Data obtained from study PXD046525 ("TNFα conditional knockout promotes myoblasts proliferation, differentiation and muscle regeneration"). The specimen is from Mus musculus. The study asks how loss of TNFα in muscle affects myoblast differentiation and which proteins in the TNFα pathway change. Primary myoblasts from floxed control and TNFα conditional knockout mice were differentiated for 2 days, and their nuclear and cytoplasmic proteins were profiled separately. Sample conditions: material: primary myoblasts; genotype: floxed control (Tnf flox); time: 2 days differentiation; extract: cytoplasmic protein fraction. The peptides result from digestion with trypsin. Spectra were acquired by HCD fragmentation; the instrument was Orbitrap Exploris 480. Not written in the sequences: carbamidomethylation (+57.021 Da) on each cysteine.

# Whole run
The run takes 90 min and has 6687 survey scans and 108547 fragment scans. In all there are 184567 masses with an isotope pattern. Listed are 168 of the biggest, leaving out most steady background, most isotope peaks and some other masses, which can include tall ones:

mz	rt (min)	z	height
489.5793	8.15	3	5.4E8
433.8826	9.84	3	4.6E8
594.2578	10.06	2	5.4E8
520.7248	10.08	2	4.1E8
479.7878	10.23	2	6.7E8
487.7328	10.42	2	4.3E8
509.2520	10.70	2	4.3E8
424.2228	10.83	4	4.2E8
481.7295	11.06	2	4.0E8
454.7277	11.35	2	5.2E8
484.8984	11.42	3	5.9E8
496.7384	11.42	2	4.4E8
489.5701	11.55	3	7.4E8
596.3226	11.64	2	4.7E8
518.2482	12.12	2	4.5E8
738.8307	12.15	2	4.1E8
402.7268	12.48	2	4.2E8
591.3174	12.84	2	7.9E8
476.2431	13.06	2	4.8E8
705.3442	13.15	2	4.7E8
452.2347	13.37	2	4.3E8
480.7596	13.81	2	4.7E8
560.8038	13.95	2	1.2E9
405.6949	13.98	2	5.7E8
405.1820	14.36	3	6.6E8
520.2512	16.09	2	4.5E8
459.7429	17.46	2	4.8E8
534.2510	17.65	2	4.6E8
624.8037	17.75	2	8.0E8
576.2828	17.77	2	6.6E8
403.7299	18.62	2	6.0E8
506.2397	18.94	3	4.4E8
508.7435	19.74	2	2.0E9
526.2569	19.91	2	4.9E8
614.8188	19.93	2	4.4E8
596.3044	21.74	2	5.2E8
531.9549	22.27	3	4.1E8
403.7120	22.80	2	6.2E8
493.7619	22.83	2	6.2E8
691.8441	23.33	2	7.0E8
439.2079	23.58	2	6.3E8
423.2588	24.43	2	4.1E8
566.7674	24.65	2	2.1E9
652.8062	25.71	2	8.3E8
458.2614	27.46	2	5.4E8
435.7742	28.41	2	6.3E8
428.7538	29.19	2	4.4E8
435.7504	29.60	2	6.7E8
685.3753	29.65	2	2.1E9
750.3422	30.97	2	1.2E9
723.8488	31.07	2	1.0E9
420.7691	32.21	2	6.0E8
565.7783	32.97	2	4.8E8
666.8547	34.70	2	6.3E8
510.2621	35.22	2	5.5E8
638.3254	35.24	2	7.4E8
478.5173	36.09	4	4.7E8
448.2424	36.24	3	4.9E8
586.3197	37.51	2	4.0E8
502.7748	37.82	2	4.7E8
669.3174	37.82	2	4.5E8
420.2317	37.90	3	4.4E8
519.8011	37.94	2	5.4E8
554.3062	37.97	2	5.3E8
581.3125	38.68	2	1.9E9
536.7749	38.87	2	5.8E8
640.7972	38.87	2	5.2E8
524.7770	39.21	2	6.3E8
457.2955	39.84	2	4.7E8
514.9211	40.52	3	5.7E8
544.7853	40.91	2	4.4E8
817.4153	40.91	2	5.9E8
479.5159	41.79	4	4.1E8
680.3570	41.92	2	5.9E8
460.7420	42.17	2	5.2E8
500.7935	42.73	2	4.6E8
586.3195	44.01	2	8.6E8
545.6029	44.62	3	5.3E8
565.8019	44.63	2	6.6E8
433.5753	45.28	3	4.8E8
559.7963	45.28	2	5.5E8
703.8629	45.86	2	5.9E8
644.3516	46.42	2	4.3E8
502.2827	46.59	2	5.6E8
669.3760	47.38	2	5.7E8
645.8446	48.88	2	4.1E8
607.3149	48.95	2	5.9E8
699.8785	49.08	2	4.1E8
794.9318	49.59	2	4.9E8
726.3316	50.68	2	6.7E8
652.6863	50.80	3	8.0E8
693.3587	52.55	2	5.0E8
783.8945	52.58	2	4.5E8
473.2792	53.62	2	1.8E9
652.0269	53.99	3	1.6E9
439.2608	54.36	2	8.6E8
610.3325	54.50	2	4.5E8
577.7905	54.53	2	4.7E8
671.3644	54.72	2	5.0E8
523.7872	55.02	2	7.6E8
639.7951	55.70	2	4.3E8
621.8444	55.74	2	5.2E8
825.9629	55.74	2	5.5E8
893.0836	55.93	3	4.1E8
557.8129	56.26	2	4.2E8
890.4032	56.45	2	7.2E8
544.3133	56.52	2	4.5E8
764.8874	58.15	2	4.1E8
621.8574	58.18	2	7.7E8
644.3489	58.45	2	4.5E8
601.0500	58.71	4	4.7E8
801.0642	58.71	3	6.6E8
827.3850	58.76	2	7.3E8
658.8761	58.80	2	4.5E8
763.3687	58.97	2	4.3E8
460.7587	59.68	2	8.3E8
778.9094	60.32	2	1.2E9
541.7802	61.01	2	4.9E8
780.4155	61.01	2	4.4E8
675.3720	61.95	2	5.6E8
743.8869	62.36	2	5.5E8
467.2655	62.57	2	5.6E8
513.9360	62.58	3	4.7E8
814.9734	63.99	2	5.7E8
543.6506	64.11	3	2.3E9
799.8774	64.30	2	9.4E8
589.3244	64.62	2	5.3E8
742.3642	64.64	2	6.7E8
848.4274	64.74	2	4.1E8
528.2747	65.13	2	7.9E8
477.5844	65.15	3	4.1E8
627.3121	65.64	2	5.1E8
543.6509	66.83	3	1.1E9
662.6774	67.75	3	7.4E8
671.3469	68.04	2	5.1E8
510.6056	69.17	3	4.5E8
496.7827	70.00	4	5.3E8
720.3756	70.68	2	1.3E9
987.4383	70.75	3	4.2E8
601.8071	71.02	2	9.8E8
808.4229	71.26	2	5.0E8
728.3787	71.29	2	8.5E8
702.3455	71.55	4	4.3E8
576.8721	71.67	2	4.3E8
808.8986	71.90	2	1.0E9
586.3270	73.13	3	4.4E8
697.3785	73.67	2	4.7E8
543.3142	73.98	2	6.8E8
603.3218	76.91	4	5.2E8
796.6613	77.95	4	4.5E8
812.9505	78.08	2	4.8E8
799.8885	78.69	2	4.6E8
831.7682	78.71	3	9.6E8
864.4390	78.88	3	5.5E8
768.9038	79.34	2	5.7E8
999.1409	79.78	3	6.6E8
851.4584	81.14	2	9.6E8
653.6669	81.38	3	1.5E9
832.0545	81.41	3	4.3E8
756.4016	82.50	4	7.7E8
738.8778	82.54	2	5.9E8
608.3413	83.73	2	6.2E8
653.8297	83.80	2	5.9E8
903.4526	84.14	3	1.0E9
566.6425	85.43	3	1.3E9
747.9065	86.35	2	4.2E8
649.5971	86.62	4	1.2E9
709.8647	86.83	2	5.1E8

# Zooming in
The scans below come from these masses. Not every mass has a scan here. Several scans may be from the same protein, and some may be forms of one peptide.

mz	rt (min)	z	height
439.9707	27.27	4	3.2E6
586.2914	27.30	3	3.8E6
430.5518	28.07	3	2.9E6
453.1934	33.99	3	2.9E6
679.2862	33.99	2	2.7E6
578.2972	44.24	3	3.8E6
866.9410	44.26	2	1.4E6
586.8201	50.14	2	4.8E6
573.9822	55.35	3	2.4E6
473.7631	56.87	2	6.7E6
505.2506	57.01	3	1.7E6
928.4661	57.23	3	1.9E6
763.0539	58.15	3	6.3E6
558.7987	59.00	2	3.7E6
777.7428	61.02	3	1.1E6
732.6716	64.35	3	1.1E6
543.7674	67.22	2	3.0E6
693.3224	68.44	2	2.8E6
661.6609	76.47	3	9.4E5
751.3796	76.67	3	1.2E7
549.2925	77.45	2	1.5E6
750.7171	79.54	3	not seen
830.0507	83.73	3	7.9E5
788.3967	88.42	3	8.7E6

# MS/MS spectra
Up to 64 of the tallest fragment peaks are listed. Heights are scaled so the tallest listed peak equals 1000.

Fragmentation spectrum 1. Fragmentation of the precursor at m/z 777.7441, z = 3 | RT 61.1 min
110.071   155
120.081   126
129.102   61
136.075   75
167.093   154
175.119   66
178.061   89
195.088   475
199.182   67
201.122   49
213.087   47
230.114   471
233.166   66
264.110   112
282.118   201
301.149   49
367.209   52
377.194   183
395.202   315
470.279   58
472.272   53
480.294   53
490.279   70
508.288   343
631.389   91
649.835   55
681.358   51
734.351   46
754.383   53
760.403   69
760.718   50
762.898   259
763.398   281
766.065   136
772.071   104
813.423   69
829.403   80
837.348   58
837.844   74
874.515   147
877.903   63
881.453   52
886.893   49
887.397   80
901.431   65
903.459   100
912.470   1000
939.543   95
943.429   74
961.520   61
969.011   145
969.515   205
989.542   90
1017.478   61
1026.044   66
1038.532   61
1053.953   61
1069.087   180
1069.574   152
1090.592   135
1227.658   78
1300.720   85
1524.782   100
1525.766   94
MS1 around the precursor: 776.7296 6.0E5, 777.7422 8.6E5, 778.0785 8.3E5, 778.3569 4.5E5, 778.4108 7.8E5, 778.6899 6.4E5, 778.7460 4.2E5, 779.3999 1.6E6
Peptide: GHSLLPTTPEAHTDGSVPVFIR, 99%
From: Malonate--CoA ligase ACSF3, mitochondrial (Acsf3, Q3URE1)
Assigned peaks:
m/z 175.12: y1
m/z 631.39: y5
m/z 874.52: y8
m/z 989.54: y9
m/z 1090.59: y10
m/z 1227.66: y11
m/z 1524.78: y14
m/z 762.90: y14++
m/z 813.42: y15++
m/z 912.47: y17++
m/z 969.01: y18++
m/z 195.09: b2
m/z 282.12: b3
m/z 395.20: b4
m/z 508.29: b5
m/z 754.38: y14-NH3++
m/z 903.46: y17-H2O++
m/z 264.11: b3-H2O
m/z 377.19: b4-H2O
m/z 490.28: b5-H2O
m/z 167.09: a2
m/z 367.21: a4
m/z 480.29: a5
m/z 772.07: precursor-NH3+++
m/z 201.12: int. SL
m/z 110.07: immonium H
m/z 120.08: immonium F
m/z 763.40: y14++ M+1
m/z 969.52: y18++ M+1

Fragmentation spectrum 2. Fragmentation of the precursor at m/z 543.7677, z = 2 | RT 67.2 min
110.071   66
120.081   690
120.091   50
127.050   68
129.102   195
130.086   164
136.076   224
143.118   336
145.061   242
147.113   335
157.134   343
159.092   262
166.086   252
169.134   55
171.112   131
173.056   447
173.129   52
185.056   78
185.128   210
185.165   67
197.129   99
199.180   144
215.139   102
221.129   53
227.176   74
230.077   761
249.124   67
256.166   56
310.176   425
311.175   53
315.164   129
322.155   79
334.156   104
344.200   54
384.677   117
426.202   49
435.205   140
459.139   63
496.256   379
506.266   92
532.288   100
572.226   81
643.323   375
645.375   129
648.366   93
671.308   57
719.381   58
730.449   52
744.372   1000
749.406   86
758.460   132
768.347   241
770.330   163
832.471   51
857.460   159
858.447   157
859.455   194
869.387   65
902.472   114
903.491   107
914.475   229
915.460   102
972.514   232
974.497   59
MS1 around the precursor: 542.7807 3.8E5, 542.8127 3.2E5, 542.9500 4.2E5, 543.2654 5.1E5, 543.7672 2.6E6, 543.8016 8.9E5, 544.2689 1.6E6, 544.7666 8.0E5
Peptide: DGGLTFWYK, 99%
From: Prolyl endopeptidase FAP (Fap, P97321)
Assigned peaks:
m/z 147.11: y1
m/z 310.18: y2
m/z 496.26: y3
m/z 643.32: y4
m/z 744.37: y5
m/z 857.46: y6
m/z 914.48: y7
m/z 173.06: b2
m/z 230.08: b3
m/z 129.10: y1-H2O
m/z 130.09: y1-NH3
m/z 426.20: b5-H2O
m/z 145.06: a2
m/z 143.12: int. GL-CO
m/z 171.11: int. GL
m/z 197.13: int. LT-H2O
m/z 215.14: int. LT
m/z 221.13: int. TF-CO
m/z 249.12: int. TF
m/z 334.16: int. FW
m/z 435.21: int. TFW
m/z 120.08: immonium F
m/z 136.08: immonium Y
m/z 159.09: immonium W

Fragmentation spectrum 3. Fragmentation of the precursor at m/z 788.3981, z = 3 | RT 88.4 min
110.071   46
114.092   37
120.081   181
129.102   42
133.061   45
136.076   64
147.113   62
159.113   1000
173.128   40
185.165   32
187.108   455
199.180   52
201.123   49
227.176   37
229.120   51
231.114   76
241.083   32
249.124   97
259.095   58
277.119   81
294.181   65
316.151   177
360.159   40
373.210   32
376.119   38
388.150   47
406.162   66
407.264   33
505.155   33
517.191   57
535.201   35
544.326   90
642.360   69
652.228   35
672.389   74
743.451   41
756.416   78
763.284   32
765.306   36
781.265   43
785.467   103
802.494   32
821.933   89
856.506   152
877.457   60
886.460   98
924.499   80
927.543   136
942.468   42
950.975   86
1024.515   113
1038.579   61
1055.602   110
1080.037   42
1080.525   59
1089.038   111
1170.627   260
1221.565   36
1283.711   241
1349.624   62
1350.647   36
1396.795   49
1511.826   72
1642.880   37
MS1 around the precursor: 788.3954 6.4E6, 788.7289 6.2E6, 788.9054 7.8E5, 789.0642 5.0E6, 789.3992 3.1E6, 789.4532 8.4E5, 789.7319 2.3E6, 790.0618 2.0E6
Peptide: SVEFEEMDILDQAALQHLFK, 90%
From: UDP-glucose 4-epimerase (Gale, Q8R059)
Assigned peaks:
m/z 147.11: y1
m/z 294.18: y2
m/z 407.26: y3
m/z 544.33: y4
m/z 672.39: y5
m/z 785.47: y6
m/z 856.51: y7
m/z 927.54: y8
m/z 1055.60: y9
m/z 1170.63: y10
m/z 1283.71: y11
m/z 642.36: y11++
m/z 1396.80: y12
m/z 1511.83: y13
m/z 756.42: y13++
m/z 821.93: y14++
m/z 886.46: y15++
m/z 950.98: y16++
m/z 1024.52: y17++
m/z 1089.04: y18++
m/z 187.11: b2
m/z 316.15: b3
m/z 129.10: y1-H2O
m/z 1038.58: y9-NH3
m/z 877.46: y15-H2O++
m/z 942.47: y16-NH3++
m/z 1080.04: y18-H2O++
m/z 1080.53: y18-NH3++
m/z 159.11: a2
m/z 199.18: int. IL-CO
m/z 201.12: int. VE-CO
m/z 227.18: int. IL
m/z 229.12: int. VE
m/z 249.12: int. EF-CO
m/z 277.12: int. EF
m/z 360.16: int. MDI
m/z 376.12: int. EMD
m/z 388.15: int. EFE-H2O
m/z 406.16: int. EFE
m/z 535.20: int. EFEE
m/z 110.07: immonium H
m/z 120.08: immonium F

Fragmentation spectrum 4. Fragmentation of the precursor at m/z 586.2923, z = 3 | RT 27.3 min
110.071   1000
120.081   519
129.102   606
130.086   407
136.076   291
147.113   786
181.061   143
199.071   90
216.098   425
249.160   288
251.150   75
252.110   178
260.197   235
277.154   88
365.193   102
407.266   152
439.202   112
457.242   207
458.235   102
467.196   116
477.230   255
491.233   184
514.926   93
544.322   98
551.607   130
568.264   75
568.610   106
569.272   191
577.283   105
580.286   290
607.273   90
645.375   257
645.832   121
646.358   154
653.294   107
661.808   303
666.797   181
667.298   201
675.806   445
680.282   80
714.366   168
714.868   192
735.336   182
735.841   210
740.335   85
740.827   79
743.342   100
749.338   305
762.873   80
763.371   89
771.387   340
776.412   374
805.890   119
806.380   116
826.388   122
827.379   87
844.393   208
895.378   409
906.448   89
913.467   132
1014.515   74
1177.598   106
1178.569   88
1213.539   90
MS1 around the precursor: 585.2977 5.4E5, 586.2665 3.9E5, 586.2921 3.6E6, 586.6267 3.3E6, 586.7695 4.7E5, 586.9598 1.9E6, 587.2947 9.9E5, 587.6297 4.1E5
Peptide: SQNHLYTHMTHFLK, 99%
From: Prolyl endopeptidase FAP (Fap, P97321)
Assigned peaks:
m/z 147.11: y1
m/z 260.20: y2
m/z 407.27: y3
m/z 544.32: y4
m/z 645.38: y5
m/z 776.41: y6
m/z 913.47: y7
m/z 457.24: y7++
m/z 1014.52: y8
m/z 1177.60: y9
m/z 645.83: y10++
m/z 714.37: y11++
m/z 771.39: y12++
m/z 216.10: b2
m/z 467.20: b4
m/z 580.29: b5
m/z 743.34: b6
m/z 844.39: b7
m/z 491.23: b8++
m/z 1213.54: b10
m/z 607.27: b10++
m/z 675.81: b11++
m/z 749.34: b12++
m/z 805.89: b13++
m/z 129.10: y1-H2O
m/z 130.09: y1-NH3
m/z 762.87: y12-NH3++
m/z 199.07: b2-NH3
m/z 826.39: b7-H2O
m/z 827.38: b7-NH3
m/z 666.80: b11-H2O++
m/z 667.30: b11-NH3++
m/z 740.34: b12-H2O++
m/z 740.83: b12-NH3++
m/z 439.20: a4
m/z 249.16: int. LY-CO
m/z 251.15: int. HL
m/z 252.11: int. NH
m/z 277.15: int. LY
m/z 365.19: int. NHL
m/z 110.07: immonium H
m/z 120.08: immonium F
m/z 136.08: immonium Y
m/z 714.87: y11++ M+1
m/z 763.37: y12-NH3++ M+1

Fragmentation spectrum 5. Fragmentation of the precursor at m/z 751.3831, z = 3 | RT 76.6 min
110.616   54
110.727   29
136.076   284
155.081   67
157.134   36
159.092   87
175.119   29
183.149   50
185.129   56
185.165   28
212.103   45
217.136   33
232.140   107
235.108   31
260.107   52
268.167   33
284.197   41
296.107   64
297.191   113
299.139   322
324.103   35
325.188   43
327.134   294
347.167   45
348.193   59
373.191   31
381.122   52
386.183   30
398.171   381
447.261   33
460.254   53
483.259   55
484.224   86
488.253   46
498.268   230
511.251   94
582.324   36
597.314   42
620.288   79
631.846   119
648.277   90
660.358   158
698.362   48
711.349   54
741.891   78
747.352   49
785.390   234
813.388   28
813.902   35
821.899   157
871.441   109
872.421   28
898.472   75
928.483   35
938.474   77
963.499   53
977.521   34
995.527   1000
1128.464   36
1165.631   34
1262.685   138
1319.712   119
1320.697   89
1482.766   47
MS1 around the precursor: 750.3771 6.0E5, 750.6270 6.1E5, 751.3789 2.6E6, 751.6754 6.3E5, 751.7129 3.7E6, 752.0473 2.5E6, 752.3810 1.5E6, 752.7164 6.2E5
Peptide: YYALVCYGPGLPISTLHDGR, 90%
From: Prolyl endopeptidase FAP (Fap, P97321)
Assigned peaks:
m/z 175.12: y1
m/z 232.14: y2
m/z 347.17: y3
m/z 484.22: y4
m/z 597.31: y5
m/z 698.36: y6
m/z 785.39: y7
m/z 898.47: y8
m/z 995.53: y9
m/z 498.27: y9++
m/z 1165.63: y11
m/z 1262.69: y12
m/z 631.85: y12++
m/z 1319.71: y13
m/z 660.36: y13++
m/z 1482.77: y14
m/z 741.89: y14++
m/z 821.90: y15++
m/z 871.44: y16++
m/z 963.50: y18++
m/z 327.13: b2
m/z 398.17: b3
m/z 511.25: b4
m/z 977.52: y9-H2O
m/z 813.39: y15-NH3++
m/z 299.14: a2
m/z 483.26: a4
m/z 155.08: int. GP
m/z 157.13: int. AL-CO
m/z 185.13: int. AL
m/z 212.10: int. GPG
m/z 235.11: int. YA
m/z 260.11: int. VC
m/z 268.17: int. PGL
m/z 284.20: int. ALV
m/z 296.11: int. CY-CO
m/z 324.10: int. CY
m/z 325.19: int. GPGL
m/z 348.19: int. YAL
m/z 373.19: int. LVC
m/z 381.12: int. CYG
m/z 447.26: int. YALV
m/z 136.08: immonium Y
Probably co-isolated: THFPLDVQWNDLDYM(+15.99)DAR, 3+, precursor 751.34. Ions: b3 386.18, b6 711.35, b8 938.47, y9 1128.46

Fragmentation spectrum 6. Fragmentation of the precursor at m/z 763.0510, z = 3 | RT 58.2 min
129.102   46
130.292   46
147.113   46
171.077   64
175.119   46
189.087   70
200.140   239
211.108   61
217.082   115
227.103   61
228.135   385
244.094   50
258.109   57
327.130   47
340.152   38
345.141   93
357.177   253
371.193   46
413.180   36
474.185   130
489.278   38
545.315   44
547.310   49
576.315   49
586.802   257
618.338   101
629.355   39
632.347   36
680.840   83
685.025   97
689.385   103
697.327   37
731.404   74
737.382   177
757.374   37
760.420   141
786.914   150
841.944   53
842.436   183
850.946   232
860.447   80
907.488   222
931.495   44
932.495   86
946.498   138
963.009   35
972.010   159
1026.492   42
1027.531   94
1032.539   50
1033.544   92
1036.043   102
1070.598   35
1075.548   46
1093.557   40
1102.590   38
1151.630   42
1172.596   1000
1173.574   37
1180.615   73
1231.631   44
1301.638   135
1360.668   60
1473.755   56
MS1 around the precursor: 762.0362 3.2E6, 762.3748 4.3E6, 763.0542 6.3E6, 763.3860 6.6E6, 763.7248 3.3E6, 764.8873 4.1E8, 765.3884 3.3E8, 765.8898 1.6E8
Peptide: TDQEIQVLEENKELENSLR, 99%
From: Prolyl endopeptidase FAP (Fap, P97321)
Assigned peaks:
m/z 175.12: y1
m/z 489.28: y4
m/z 731.40: y6
m/z 860.45: y7
m/z 1102.59: y9
m/z 1231.63: y10
m/z 1360.67: y11
m/z 680.84: y11++
m/z 1473.76: y12
m/z 737.38: y12++
m/z 786.91: y13++
m/z 850.95: y14++
m/z 907.49: y15++
m/z 972.01: y16++
m/z 1036.04: y17++
m/z 1093.56: y18++
m/z 217.08: b2
m/z 345.14: b3
m/z 474.19: b4
m/z 842.44: y7-H2O
m/z 841.94: y14-H2O++
m/z 963.01: y16-H2O++
m/z 1027.53: y17-NH3++
m/z 327.13: b3-H2O
m/z 189.09: a2
m/z 757.37: precursor-NH3+++
m/z 357.18: int. LEN
m/z 371.19: int. QEI

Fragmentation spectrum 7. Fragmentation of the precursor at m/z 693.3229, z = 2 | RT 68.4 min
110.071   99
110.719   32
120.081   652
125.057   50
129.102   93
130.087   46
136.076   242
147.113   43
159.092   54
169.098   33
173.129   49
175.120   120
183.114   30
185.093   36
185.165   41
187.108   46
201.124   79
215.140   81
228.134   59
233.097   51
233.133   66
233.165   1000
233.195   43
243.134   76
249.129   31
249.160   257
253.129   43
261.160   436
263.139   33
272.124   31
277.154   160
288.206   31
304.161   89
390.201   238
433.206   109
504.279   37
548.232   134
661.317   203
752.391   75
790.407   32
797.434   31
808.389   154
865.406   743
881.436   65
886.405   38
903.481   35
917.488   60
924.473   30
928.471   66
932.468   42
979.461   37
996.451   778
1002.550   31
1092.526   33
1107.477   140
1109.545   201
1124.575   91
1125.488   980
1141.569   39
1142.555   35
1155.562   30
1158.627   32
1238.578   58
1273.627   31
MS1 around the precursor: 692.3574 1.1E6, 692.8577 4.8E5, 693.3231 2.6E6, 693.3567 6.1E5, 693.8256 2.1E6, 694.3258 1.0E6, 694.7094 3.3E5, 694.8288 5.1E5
Peptide: FIEMGFIDEER, 99%
From: Prolyl endopeptidase FAP (Fap, P97321)
Assigned peaks:
m/z 175.12: y1
m/z 304.16: y2
m/z 433.21: y3
m/z 548.23: y4
m/z 661.32: y5
m/z 808.39: y6
m/z 865.41: y7
m/z 996.45: y8
m/z 1125.49: y9
m/z 1238.58: y10
m/z 261.16: b2
m/z 390.20: b3
m/z 1107.48: y9-H2O
m/z 233.17: a2
m/z 215.14: int. IE-CO
m/z 243.13: int. IE
m/z 120.08: immonium F

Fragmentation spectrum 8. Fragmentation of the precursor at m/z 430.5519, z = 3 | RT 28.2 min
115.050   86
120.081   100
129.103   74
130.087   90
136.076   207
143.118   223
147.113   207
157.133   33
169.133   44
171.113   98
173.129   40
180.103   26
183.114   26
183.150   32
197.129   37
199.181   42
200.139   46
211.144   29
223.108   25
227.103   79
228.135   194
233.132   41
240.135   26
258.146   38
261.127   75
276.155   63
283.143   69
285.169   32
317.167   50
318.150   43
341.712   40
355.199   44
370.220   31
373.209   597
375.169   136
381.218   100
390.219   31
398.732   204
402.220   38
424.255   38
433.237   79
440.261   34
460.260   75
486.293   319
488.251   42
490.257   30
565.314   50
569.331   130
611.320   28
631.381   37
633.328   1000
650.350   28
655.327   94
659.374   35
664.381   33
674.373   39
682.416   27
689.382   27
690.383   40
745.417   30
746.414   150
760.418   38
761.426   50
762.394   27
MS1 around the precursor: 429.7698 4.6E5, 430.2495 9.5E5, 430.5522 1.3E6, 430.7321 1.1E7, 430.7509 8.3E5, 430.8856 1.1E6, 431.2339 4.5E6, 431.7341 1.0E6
Peptide: YFNPIGAHASGR, 70%; EQERLDIEEK picked at isotope +1, 5%
From: UDP-glucose 4-epimerase (Gale, Q8R059), if the peptide is right
Assigned peaks, assuming the first:
m/z 655.33: y7
m/z 433.24: y9++
m/z 490.26: y10++
m/z 283.14: a2
m/z 120.08: immonium F
m/z 136.08: immonium Y
Probably co-isolated: GGIM(+15.99)LPEK, 2+, precursor 430.73. Ions: b2 115.05, y1 147.11, b3 228.14, y2 276.16, y3 373.21, b4 375.17, y4 486.29, b5 488.25, y5 633.33, y6 746.41

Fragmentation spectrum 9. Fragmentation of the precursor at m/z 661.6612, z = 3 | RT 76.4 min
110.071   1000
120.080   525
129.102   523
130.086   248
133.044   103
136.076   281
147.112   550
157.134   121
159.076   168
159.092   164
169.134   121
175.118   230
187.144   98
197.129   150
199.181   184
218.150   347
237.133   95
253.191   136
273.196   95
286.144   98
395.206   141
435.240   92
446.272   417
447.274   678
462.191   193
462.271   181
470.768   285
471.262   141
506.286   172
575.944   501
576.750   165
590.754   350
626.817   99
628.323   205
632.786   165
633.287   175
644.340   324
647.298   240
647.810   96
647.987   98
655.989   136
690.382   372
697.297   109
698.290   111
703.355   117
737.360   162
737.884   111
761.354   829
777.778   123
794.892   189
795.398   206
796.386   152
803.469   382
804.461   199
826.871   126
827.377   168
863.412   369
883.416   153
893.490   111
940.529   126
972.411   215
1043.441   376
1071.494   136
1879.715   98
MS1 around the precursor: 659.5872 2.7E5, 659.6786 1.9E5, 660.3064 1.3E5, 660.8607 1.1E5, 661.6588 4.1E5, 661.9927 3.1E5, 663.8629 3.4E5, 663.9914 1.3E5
Peptide: TGVHDADFEAHIIDMLAK, 99%
From: CMP-N-acetylneuraminate-beta-galactosamide-alpha-2,3-sialyltransferase 2 (St3gal2, Q11204)
Assigned peaks:
m/z 147.11: y1
m/z 218.15: y2
m/z 462.27: y4
m/z 690.38: y6
m/z 803.47: y7
m/z 940.53: y8
m/z 470.77: y8++
m/z 506.29: y9++
m/z 644.34: y11++
m/z 794.89: y14++
m/z 863.41: y15++
m/z 575.94: y15+++
m/z 159.08: b2
m/z 395.21: b4
m/z 972.41: b9
m/z 1043.44: b10
m/z 590.75: b11++
m/z 647.30: b12++
m/z 761.35: b14++
m/z 826.87: b15++
m/z 883.42: b16++
m/z 129.10: y1-H2O
m/z 130.09: y1-NH3
m/z 655.99: precursor-NH3+++
m/z 237.13: int. VH
m/z 110.07: immonium H
m/z 120.08: immonium F
m/z 795.40: y14++ M+1
m/z 827.38: b15++ M+1

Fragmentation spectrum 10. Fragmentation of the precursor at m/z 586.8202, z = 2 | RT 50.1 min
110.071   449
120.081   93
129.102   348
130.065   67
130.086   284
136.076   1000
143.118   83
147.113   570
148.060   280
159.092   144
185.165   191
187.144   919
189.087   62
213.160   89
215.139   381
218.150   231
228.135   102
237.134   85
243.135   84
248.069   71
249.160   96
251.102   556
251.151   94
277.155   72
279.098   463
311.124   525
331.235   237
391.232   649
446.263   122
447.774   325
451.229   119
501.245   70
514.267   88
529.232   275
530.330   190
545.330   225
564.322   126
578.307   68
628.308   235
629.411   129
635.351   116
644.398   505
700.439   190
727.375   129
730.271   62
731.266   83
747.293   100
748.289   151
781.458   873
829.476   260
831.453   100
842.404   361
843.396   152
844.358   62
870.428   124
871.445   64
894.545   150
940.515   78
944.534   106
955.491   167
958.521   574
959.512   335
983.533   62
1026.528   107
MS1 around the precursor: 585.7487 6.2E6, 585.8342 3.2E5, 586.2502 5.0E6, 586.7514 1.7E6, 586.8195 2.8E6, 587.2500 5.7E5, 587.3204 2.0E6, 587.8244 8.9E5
Peptide: DYIHVVDLAK, 99%
From: UDP-glucose 4-epimerase (Gale, Q8R059)
Assigned peaks:
m/z 147.11: y1
m/z 218.15: y2
m/z 331.24: y3
m/z 446.26: y4
m/z 545.33: y5
m/z 644.40: y6
m/z 781.46: y7
m/z 391.23: y7++
m/z 894.55: y8
m/z 447.77: y8++
m/z 279.10: b2
m/z 628.31: b5
m/z 727.38: b6
m/z 842.40: b7
m/z 955.49: b8
m/z 1026.53: b9
m/z 129.10: y1-H2O
m/z 130.09: y1-NH3
m/z 251.10: a2
m/z 578.31: precursor-NH3++
m/z 237.13: int. HV
m/z 249.16: int. YI-CO
m/z 251.15: int. IH
m/z 277.16: int. YI
m/z 451.23: int. HVVD
m/z 110.07: immonium H
m/z 136.08: immonium Y
Probably co-isolated: TLEEAVGNIVK, 2+, precursor 586.83. Ions: b2 215.14, y5 530.33, y7 700.44, y8 829.48, y9 958.52

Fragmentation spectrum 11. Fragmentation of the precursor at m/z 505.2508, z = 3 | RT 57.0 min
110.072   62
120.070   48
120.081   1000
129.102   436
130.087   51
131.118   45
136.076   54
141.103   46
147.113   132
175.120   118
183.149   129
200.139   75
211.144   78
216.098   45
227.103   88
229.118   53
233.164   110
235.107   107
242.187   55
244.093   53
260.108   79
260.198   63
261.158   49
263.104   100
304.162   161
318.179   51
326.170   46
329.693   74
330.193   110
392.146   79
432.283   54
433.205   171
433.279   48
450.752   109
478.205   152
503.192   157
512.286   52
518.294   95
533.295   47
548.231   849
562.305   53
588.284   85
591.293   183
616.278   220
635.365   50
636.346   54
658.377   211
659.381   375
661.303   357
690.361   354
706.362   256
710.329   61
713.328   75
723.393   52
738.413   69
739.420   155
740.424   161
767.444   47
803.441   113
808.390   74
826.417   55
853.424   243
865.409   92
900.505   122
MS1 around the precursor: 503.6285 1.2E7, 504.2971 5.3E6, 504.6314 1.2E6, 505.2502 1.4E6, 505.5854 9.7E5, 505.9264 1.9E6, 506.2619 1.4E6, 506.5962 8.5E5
Against scan 7, the neutral mass is about 128.10 Da heavier. Recurring here: scan 7's y1, y2, y3, y4, y5, y6 and y7. Moved by the same mass: scan 7's b3 to 518.29 (b4 here).
Peptide: KFIEMGFIDEER, 99%
From: Prolyl endopeptidase FAP (Fap, P97321)
Assigned peaks:
m/z 175.12: y1
m/z 304.16: y2
m/z 433.21: y3
m/z 548.23: y4
m/z 661.30: y5
m/z 808.39: y6
m/z 865.41: y7
m/z 518.29: b4
m/z 706.36: b6
m/z 853.42: b7
m/z 120.08: immonium F

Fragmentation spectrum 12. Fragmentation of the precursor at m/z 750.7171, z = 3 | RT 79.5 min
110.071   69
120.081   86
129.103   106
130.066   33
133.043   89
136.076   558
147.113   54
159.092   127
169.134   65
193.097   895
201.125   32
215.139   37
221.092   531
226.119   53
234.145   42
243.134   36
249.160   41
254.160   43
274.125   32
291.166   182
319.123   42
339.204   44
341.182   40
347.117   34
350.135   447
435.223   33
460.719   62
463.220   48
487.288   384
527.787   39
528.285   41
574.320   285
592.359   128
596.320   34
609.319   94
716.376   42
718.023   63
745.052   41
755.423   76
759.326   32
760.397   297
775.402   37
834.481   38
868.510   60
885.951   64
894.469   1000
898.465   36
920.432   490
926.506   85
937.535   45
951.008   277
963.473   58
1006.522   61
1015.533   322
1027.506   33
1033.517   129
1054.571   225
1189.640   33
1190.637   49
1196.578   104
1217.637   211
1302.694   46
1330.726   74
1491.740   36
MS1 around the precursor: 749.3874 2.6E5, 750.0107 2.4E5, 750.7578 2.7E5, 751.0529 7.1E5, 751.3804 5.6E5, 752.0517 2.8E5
Peptide: GYELPRPIQYLCWSPVGSK, 99%
From: Prolyl endopeptidase FAP (Fap, P97321)
Assigned peaks:
m/z 147.11: y1
m/z 234.15: y2
m/z 291.17: y3
m/z 487.29: y5
m/z 574.32: y6
m/z 760.40: y7
m/z 920.43: y8
m/z 460.72: y8++
m/z 1033.52: y9
m/z 1196.58: y10
m/z 894.47: y15++
m/z 951.01: y16++
m/z 1015.53: y17++
m/z 221.09: b2
m/z 350.14: b3
m/z 463.22: b4
m/z 716.38: b6
m/z 926.51: b8
m/z 1054.57: b9
m/z 527.79: b9++
m/z 1217.64: b10
m/z 609.32: b10++
m/z 1330.73: b11
m/z 129.10: y1-H2O
m/z 885.95: y15-NH3++
m/z 1006.52: y17-H2O++
m/z 193.10: a2
m/z 435.22: a4
m/z 1189.64: a10
m/z 215.14: int. EL-CO
m/z 243.13: int. EL
m/z 254.16: int. PR
m/z 274.13: int. LC
m/z 319.12: int. CW-CO
m/z 339.20: int. PIQ
m/z 341.18: int. SPVG
m/z 347.12: int. CW
m/z 592.36: int. PRPIQ
m/z 755.42: int. PRPIQY
m/z 133.04: immonium C(cam)
m/z 136.08: immonium Y
m/z 159.09: immonium W
m/z 528.29: b9++ M+1

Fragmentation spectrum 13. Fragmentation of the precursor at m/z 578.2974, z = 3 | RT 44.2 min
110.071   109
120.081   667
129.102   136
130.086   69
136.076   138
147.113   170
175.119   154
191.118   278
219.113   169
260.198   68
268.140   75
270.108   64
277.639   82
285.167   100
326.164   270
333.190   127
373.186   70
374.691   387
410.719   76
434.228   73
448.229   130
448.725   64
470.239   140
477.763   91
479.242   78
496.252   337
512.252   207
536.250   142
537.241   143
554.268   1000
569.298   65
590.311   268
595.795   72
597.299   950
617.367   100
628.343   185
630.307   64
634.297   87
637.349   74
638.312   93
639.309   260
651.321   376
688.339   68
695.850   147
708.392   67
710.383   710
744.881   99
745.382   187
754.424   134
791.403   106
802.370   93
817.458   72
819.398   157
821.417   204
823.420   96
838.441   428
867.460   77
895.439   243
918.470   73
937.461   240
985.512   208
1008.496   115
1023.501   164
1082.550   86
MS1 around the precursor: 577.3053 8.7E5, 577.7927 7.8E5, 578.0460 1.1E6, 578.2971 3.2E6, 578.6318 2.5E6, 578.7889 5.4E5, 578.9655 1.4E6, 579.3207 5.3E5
Peptide: QRPGDPPFQITYTGR, 99%
From: Prolyl endopeptidase FAP (Fap, P97321)
Assigned peaks:
m/z 175.12: y1
m/z 333.19: y3
m/z 496.25: y4
m/z 597.30: y5
m/z 710.38: y6
m/z 838.44: y7
m/z 985.51: y8
m/z 590.31: y10++
m/z 285.17: b2
m/z 554.27: b5
m/z 277.64: b5++
m/z 651.32: b6
m/z 326.16: b6++
m/z 374.69: b7++
m/z 895.44: b8
m/z 448.23: b8++
m/z 1023.50: b9
m/z 512.25: b9++
m/z 821.42: y7-NH3
m/z 410.72: y7-H2O++
m/z 639.31: y11-NH3++
m/z 268.14: b2-NH3
m/z 537.24: b5-NH3
m/z 634.30: b6-NH3
m/z 270.11: int. PGD
m/z 373.19: int. PFQ
m/z 470.24: int. PPFQ
m/z 120.08: immonium F
m/z 136.08: immonium Y

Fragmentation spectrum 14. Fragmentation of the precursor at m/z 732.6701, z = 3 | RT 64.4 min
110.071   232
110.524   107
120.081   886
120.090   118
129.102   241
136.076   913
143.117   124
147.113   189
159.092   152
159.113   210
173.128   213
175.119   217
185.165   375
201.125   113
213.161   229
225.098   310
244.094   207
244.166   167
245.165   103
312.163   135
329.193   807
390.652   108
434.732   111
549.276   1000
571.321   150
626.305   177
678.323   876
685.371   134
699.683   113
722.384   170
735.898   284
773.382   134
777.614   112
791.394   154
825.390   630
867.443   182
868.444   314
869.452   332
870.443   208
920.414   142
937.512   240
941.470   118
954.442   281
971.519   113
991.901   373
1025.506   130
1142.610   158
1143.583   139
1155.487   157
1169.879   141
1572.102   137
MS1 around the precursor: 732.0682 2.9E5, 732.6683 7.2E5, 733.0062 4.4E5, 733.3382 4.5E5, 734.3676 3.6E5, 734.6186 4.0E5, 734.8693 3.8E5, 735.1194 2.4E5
Peptide: VTQDSLFYSSNEFEGYPGR, 99%
From: Prolyl endopeptidase FAP (Fap, P97321)
Assigned peaks:
m/z 175.12: y1
m/z 329.19: y3
m/z 549.28: y5
m/z 678.32: y6
m/z 825.39: y7
m/z 1155.49: y10
m/z 201.13: b2
m/z 791.39: b7
m/z 954.44: b8
m/z 312.16: y3-NH3
m/z 626.31: b6-H2O
m/z 773.38: b7-H2O
m/z 173.13: a2
m/z 244.09: int. QD
m/z 120.08: immonium F
m/z 136.08: immonium Y

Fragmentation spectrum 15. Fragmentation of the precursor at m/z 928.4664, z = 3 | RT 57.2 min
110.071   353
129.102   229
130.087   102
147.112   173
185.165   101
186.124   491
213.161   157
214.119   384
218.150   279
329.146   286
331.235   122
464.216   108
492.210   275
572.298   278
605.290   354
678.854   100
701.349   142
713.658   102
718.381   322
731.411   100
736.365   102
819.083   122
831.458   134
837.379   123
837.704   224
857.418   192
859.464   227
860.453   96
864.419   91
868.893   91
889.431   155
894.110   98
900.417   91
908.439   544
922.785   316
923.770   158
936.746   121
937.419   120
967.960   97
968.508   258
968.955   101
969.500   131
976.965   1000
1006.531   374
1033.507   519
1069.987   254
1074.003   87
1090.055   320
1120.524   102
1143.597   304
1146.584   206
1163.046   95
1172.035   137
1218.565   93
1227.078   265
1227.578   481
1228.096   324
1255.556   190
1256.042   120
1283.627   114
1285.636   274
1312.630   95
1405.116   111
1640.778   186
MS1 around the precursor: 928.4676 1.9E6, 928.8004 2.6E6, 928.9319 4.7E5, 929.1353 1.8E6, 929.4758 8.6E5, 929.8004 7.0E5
Peptide: NVDYLLIHGTADDNVHFQNSAQIAK, 99%
From: Prolyl endopeptidase FAP (Fap, P97321)
Assigned peaks:
m/z 147.11: y1
m/z 218.15: y2
m/z 331.24: y3
m/z 731.41: y7
m/z 859.46: y8
m/z 1006.53: y9
m/z 1143.60: y10
m/z 572.30: y10++
m/z 678.85: y12++
m/z 736.37: y13++
m/z 908.44: y17++
m/z 976.97: y18++
m/z 1033.51: y19++
m/z 1090.06: y20++
m/z 1146.58: y21++
m/z 819.08: y22+++
m/z 1285.64: y23++
m/z 214.12: b2
m/z 329.15: b3
m/z 492.21: b4
m/z 605.29: b5
m/z 718.38: b6
m/z 831.46: b7
m/z 968.51: b8
m/z 1312.63: b12
m/z 1640.78: b15
m/z 889.43: b16++
m/z 1163.05: b21++
m/z 1227.08: b22++
m/z 1283.63: b23++
m/z 129.10: y1-H2O
m/z 130.09: y1-NH3
m/z 967.96: y18-H2O++
m/z 701.35: b6-NH3
m/z 1218.57: b22-NH3++
m/z 186.12: a2
m/z 464.22: a4
m/z 922.79: precursor-NH3+++
m/z 110.07: immonium H
m/z 1227.58: b22++ M+1

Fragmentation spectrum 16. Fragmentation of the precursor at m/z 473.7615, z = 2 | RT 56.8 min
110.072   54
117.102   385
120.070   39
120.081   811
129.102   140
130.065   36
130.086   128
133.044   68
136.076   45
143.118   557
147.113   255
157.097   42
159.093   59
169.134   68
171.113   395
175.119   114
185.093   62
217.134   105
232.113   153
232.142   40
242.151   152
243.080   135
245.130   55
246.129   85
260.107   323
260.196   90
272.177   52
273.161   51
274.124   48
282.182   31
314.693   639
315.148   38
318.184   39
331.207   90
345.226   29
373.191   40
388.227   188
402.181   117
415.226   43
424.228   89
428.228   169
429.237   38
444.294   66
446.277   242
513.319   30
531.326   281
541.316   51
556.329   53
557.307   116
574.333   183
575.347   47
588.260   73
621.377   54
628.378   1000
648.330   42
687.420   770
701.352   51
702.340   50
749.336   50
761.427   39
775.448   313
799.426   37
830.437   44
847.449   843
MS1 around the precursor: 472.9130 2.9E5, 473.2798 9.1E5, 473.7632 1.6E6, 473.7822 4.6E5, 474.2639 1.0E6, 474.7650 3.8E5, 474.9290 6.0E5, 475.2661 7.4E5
Peptide: VCLQWLK, 99%
From: Prolyl endopeptidase FAP (Fap, P97321)
Assigned peaks:
m/z 147.11: y1
m/z 260.20: y2
m/z 446.28: y3
m/z 574.33: y4
m/z 687.42: y5
m/z 847.45: y6
m/z 424.23: y6++
m/z 260.11: b2
m/z 373.19: b3
m/z 129.10: y1-H2O
m/z 130.09: y1-NH3
m/z 557.31: y4-NH3
m/z 232.11: a2
m/z 402.18: int. CLQ
m/z 428.23: int. LQW
m/z 541.32: int. LQWL
m/z 588.26: int. CLQW
m/z 133.04: immonium C(cam)
m/z 159.09: immonium W

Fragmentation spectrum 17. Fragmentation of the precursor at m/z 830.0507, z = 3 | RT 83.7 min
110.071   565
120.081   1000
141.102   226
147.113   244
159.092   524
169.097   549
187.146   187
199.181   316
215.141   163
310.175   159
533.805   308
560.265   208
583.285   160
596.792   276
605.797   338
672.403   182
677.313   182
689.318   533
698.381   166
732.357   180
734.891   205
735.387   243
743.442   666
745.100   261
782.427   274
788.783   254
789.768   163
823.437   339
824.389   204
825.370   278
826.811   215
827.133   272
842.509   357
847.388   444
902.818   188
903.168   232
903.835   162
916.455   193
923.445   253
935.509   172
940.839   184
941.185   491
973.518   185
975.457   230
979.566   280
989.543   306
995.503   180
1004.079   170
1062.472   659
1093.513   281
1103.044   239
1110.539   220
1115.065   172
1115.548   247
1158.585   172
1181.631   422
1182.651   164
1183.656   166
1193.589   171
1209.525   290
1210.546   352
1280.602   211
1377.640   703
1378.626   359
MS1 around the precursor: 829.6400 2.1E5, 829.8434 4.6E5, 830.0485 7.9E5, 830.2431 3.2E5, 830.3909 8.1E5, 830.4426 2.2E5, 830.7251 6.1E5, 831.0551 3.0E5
Peptide: TGWAGGFFVSTPAFSQDATSYYK, 90%
From: Prolyl endopeptidase FAP (Fap, P97321)
Assigned peaks:
m/z 147.11: y1
m/z 310.18: y2
m/z 560.27: y4
m/z 732.36: y6
m/z 847.39: y7
m/z 975.46: y8
m/z 1062.47: y9
m/z 1209.53: y10
m/z 1280.60: y11
m/z 1377.64: y12
m/z 689.32: y12++
m/z 677.31: b7
m/z 923.45: b9
m/z 1093.51: b11-H2O
m/z 824.39: precursor-NH3+++
m/z 120.08: immonium F
m/z 159.09: immonium W

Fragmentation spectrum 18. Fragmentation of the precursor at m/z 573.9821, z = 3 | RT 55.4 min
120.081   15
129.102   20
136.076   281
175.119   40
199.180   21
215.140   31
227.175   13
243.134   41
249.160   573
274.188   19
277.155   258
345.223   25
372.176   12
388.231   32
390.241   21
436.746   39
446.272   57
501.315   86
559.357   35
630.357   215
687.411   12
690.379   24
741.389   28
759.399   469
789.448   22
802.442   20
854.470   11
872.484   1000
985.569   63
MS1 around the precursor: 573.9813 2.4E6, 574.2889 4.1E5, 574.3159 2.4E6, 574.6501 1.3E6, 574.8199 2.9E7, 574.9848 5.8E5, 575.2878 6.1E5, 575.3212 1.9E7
Peptide: KLGVYEVEDQLTAVR, 99%
From: Prolyl endopeptidase FAP (Fap, P97321)
Assigned peaks:
m/z 175.12: y1
m/z 274.19: y2
m/z 345.22: y3
m/z 446.27: y4
m/z 559.36: y5
m/z 687.41: y6
m/z 802.44: y7
m/z 690.38: b6
m/z 789.45: b7
m/z 136.08: immonium Y
Probably co-isolated: YIIEELNVR, 2+, precursor 574.82. Ions: b2 277.16, y3 388.23, b3 390.24, y4 501.32, y5 630.36, y6 759.40, y7 872.48, y8 985.57

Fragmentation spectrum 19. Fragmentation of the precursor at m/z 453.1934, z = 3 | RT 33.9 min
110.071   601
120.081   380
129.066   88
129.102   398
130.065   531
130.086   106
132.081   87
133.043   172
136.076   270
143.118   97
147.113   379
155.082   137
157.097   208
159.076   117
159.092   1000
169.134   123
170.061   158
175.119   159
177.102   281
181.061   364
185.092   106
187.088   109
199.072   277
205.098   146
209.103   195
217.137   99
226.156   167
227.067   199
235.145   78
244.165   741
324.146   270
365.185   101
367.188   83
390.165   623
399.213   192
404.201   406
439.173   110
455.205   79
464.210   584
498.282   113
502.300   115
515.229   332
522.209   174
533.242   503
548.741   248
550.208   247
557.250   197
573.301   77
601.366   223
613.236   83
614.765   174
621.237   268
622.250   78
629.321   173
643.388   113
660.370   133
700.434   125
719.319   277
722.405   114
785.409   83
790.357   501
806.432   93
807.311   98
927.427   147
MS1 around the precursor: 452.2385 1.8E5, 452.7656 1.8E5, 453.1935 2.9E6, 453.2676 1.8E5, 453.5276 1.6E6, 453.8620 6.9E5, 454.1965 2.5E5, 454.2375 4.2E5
Peptide: EDWHAWECPK, 99%
From: Prolyl endopeptidase FAP (Fap, P97321)
Assigned peaks:
m/z 147.11: y1
m/z 244.17: y2
m/z 404.20: y3
m/z 533.24: y4
m/z 719.32: y5
m/z 790.36: y6
m/z 927.43: y7
m/z 464.21: y7++
m/z 557.25: y8++
m/z 614.77: y9++
m/z 129.10: y1-H2O
m/z 130.09: y1-NH3
m/z 226.16: y2-H2O
m/z 515.23: y4-H2O
m/z 455.21: y7-H2O++
m/z 548.74: y8-NH3++
m/z 227.07: b2-H2O
m/z 550.21: b4-H2O
m/z 621.24: b5-H2O
m/z 807.31: b6-H2O
m/z 209.10: int. HA
m/z 324.15: int. WH
m/z 439.17: int. DWH
m/z 110.07: immonium H
m/z 133.04: immonium C(cam)
m/z 159.09: immonium W

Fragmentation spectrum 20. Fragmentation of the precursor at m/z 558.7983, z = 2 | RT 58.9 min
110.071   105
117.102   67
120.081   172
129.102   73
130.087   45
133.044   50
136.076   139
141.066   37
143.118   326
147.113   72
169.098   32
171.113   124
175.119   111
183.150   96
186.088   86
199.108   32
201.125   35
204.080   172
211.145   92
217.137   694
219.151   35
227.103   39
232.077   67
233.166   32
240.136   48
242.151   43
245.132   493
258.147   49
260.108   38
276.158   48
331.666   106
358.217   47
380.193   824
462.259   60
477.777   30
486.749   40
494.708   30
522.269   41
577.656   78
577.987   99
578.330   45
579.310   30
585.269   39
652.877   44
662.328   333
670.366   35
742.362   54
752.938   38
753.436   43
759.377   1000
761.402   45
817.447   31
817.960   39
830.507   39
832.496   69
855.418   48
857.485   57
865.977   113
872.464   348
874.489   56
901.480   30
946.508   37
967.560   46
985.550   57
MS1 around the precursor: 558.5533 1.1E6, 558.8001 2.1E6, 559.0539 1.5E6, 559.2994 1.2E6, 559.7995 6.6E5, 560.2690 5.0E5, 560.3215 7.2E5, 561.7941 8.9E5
Peptide: MILPPQFDR, 99%
From: Prolyl endopeptidase FAP (Fap, P97321)
Assigned peaks:
m/z 175.12: y1
m/z 662.33: y5
m/z 331.67: y5++
m/z 759.38: y6
m/z 380.19: y6++
m/z 872.46: y7
m/z 985.55: y8
m/z 245.13: b2
m/z 358.22: b3
m/z 217.14: a2
m/z 183.15: int. LP-CO
m/z 211.15: int. LP
m/z 585.27: int. PPQFD
m/z 120.08: immonium F

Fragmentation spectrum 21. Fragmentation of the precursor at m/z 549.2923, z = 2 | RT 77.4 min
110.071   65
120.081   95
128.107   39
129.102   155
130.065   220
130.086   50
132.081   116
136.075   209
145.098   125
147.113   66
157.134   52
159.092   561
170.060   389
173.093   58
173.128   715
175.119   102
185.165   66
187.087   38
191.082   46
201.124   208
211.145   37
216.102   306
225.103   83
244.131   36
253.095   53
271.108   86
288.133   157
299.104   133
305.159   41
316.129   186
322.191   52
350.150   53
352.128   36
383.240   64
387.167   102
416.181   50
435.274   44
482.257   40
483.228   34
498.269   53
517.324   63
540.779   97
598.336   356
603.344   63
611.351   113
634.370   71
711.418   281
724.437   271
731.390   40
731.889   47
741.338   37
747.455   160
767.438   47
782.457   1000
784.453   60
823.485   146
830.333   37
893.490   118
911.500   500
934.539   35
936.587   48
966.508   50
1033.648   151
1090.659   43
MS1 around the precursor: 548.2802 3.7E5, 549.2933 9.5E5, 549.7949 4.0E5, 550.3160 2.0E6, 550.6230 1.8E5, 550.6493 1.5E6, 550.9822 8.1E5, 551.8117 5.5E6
Peptide: WEAIYIFR, 99%
From: Prolyl endopeptidase FAP (Fap, P97321)
Assigned peaks:
m/z 175.12: y1
m/z 322.19: y2
m/z 435.27: y3
m/z 598.34: y4
m/z 711.42: y5
m/z 782.46: y6
m/z 911.50: y7
m/z 316.13: b2
m/z 387.17: b3
m/z 305.16: y2-NH3
m/z 893.49: y7-H2O
m/z 288.13: a2
m/z 540.78: precursor-NH3++
m/z 120.08: immonium F
m/z 136.08: immonium Y
m/z 159.09: immonium W

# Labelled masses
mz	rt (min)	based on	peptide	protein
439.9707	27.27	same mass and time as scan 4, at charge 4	SQNHLYTHMTHFLK	Fap
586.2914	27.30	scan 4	SQNHLYTHMTHFLK	Fap
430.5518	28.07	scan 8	YFNPIGAHASGR (uncertain)	Gale, if the peptide is right
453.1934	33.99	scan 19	EDWHAWECPK	Fap
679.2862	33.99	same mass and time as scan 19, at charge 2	EDWHAWECPK	Fap
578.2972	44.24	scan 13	QRPGDPPFQITYTGR	Fap
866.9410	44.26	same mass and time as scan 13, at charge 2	QRPGDPPFQITYTGR	Fap
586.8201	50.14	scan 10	DYIHVVDLAK	Gale
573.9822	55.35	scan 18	KLGVYEVEDQLTAVR	Fap
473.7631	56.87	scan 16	VCLQWLK	Fap
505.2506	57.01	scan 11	KFIEMGFIDEER	Fap
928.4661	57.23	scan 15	NVDYLLIHGTADDNVHFQNSAQIAK	Fap
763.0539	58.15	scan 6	TDQEIQVLEENKELENSLR	Fap
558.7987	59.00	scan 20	MILPPQFDR	Fap
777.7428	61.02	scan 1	GHSLLPTTPEAHTDGSVPVFIR	Acsf3
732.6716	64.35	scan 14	VTQDSLFYSSNEFEGYPGR	Fap
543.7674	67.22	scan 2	DGGLTFWYK	Fap
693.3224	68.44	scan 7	FIEMGFIDEER	Fap
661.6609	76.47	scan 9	TGVHDADFEAHIIDMLAK	St3gal2
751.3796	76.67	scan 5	YYALVCYGPGLPISTLHDGR	Fap
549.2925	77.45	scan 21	WEAIYIFR	Fap
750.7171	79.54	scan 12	GYELPRPIQYLCWSPVGSK	Fap
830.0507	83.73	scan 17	TGWAGGFFVSTPAFSQDATSYYK	Fap
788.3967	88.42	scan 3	SVEFEEMDILDQAALQHLFK	Gale

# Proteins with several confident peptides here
- Scans 2, 4, 5, 6, 7, 11, 12, 13, 14, 15, 16, 17, 18, 19, 20 and 21: 16 peptides of Prolyl endopeptidase FAP (Fap, P97321). These scans cover residues 143-161, 174-188, 304-310, 325-334, 344-366, 395-421, 461-499, 513-530, 591-617, 691-715 and 741-754 of its 761 residues.
- Scans 3 and 10: 2 peptides of UDP-glucose 4-epimerase (Gale, Q8R059). These scans cover residues 58-77 and 239-248 of its 347 residues. Scan 8 may belong here too.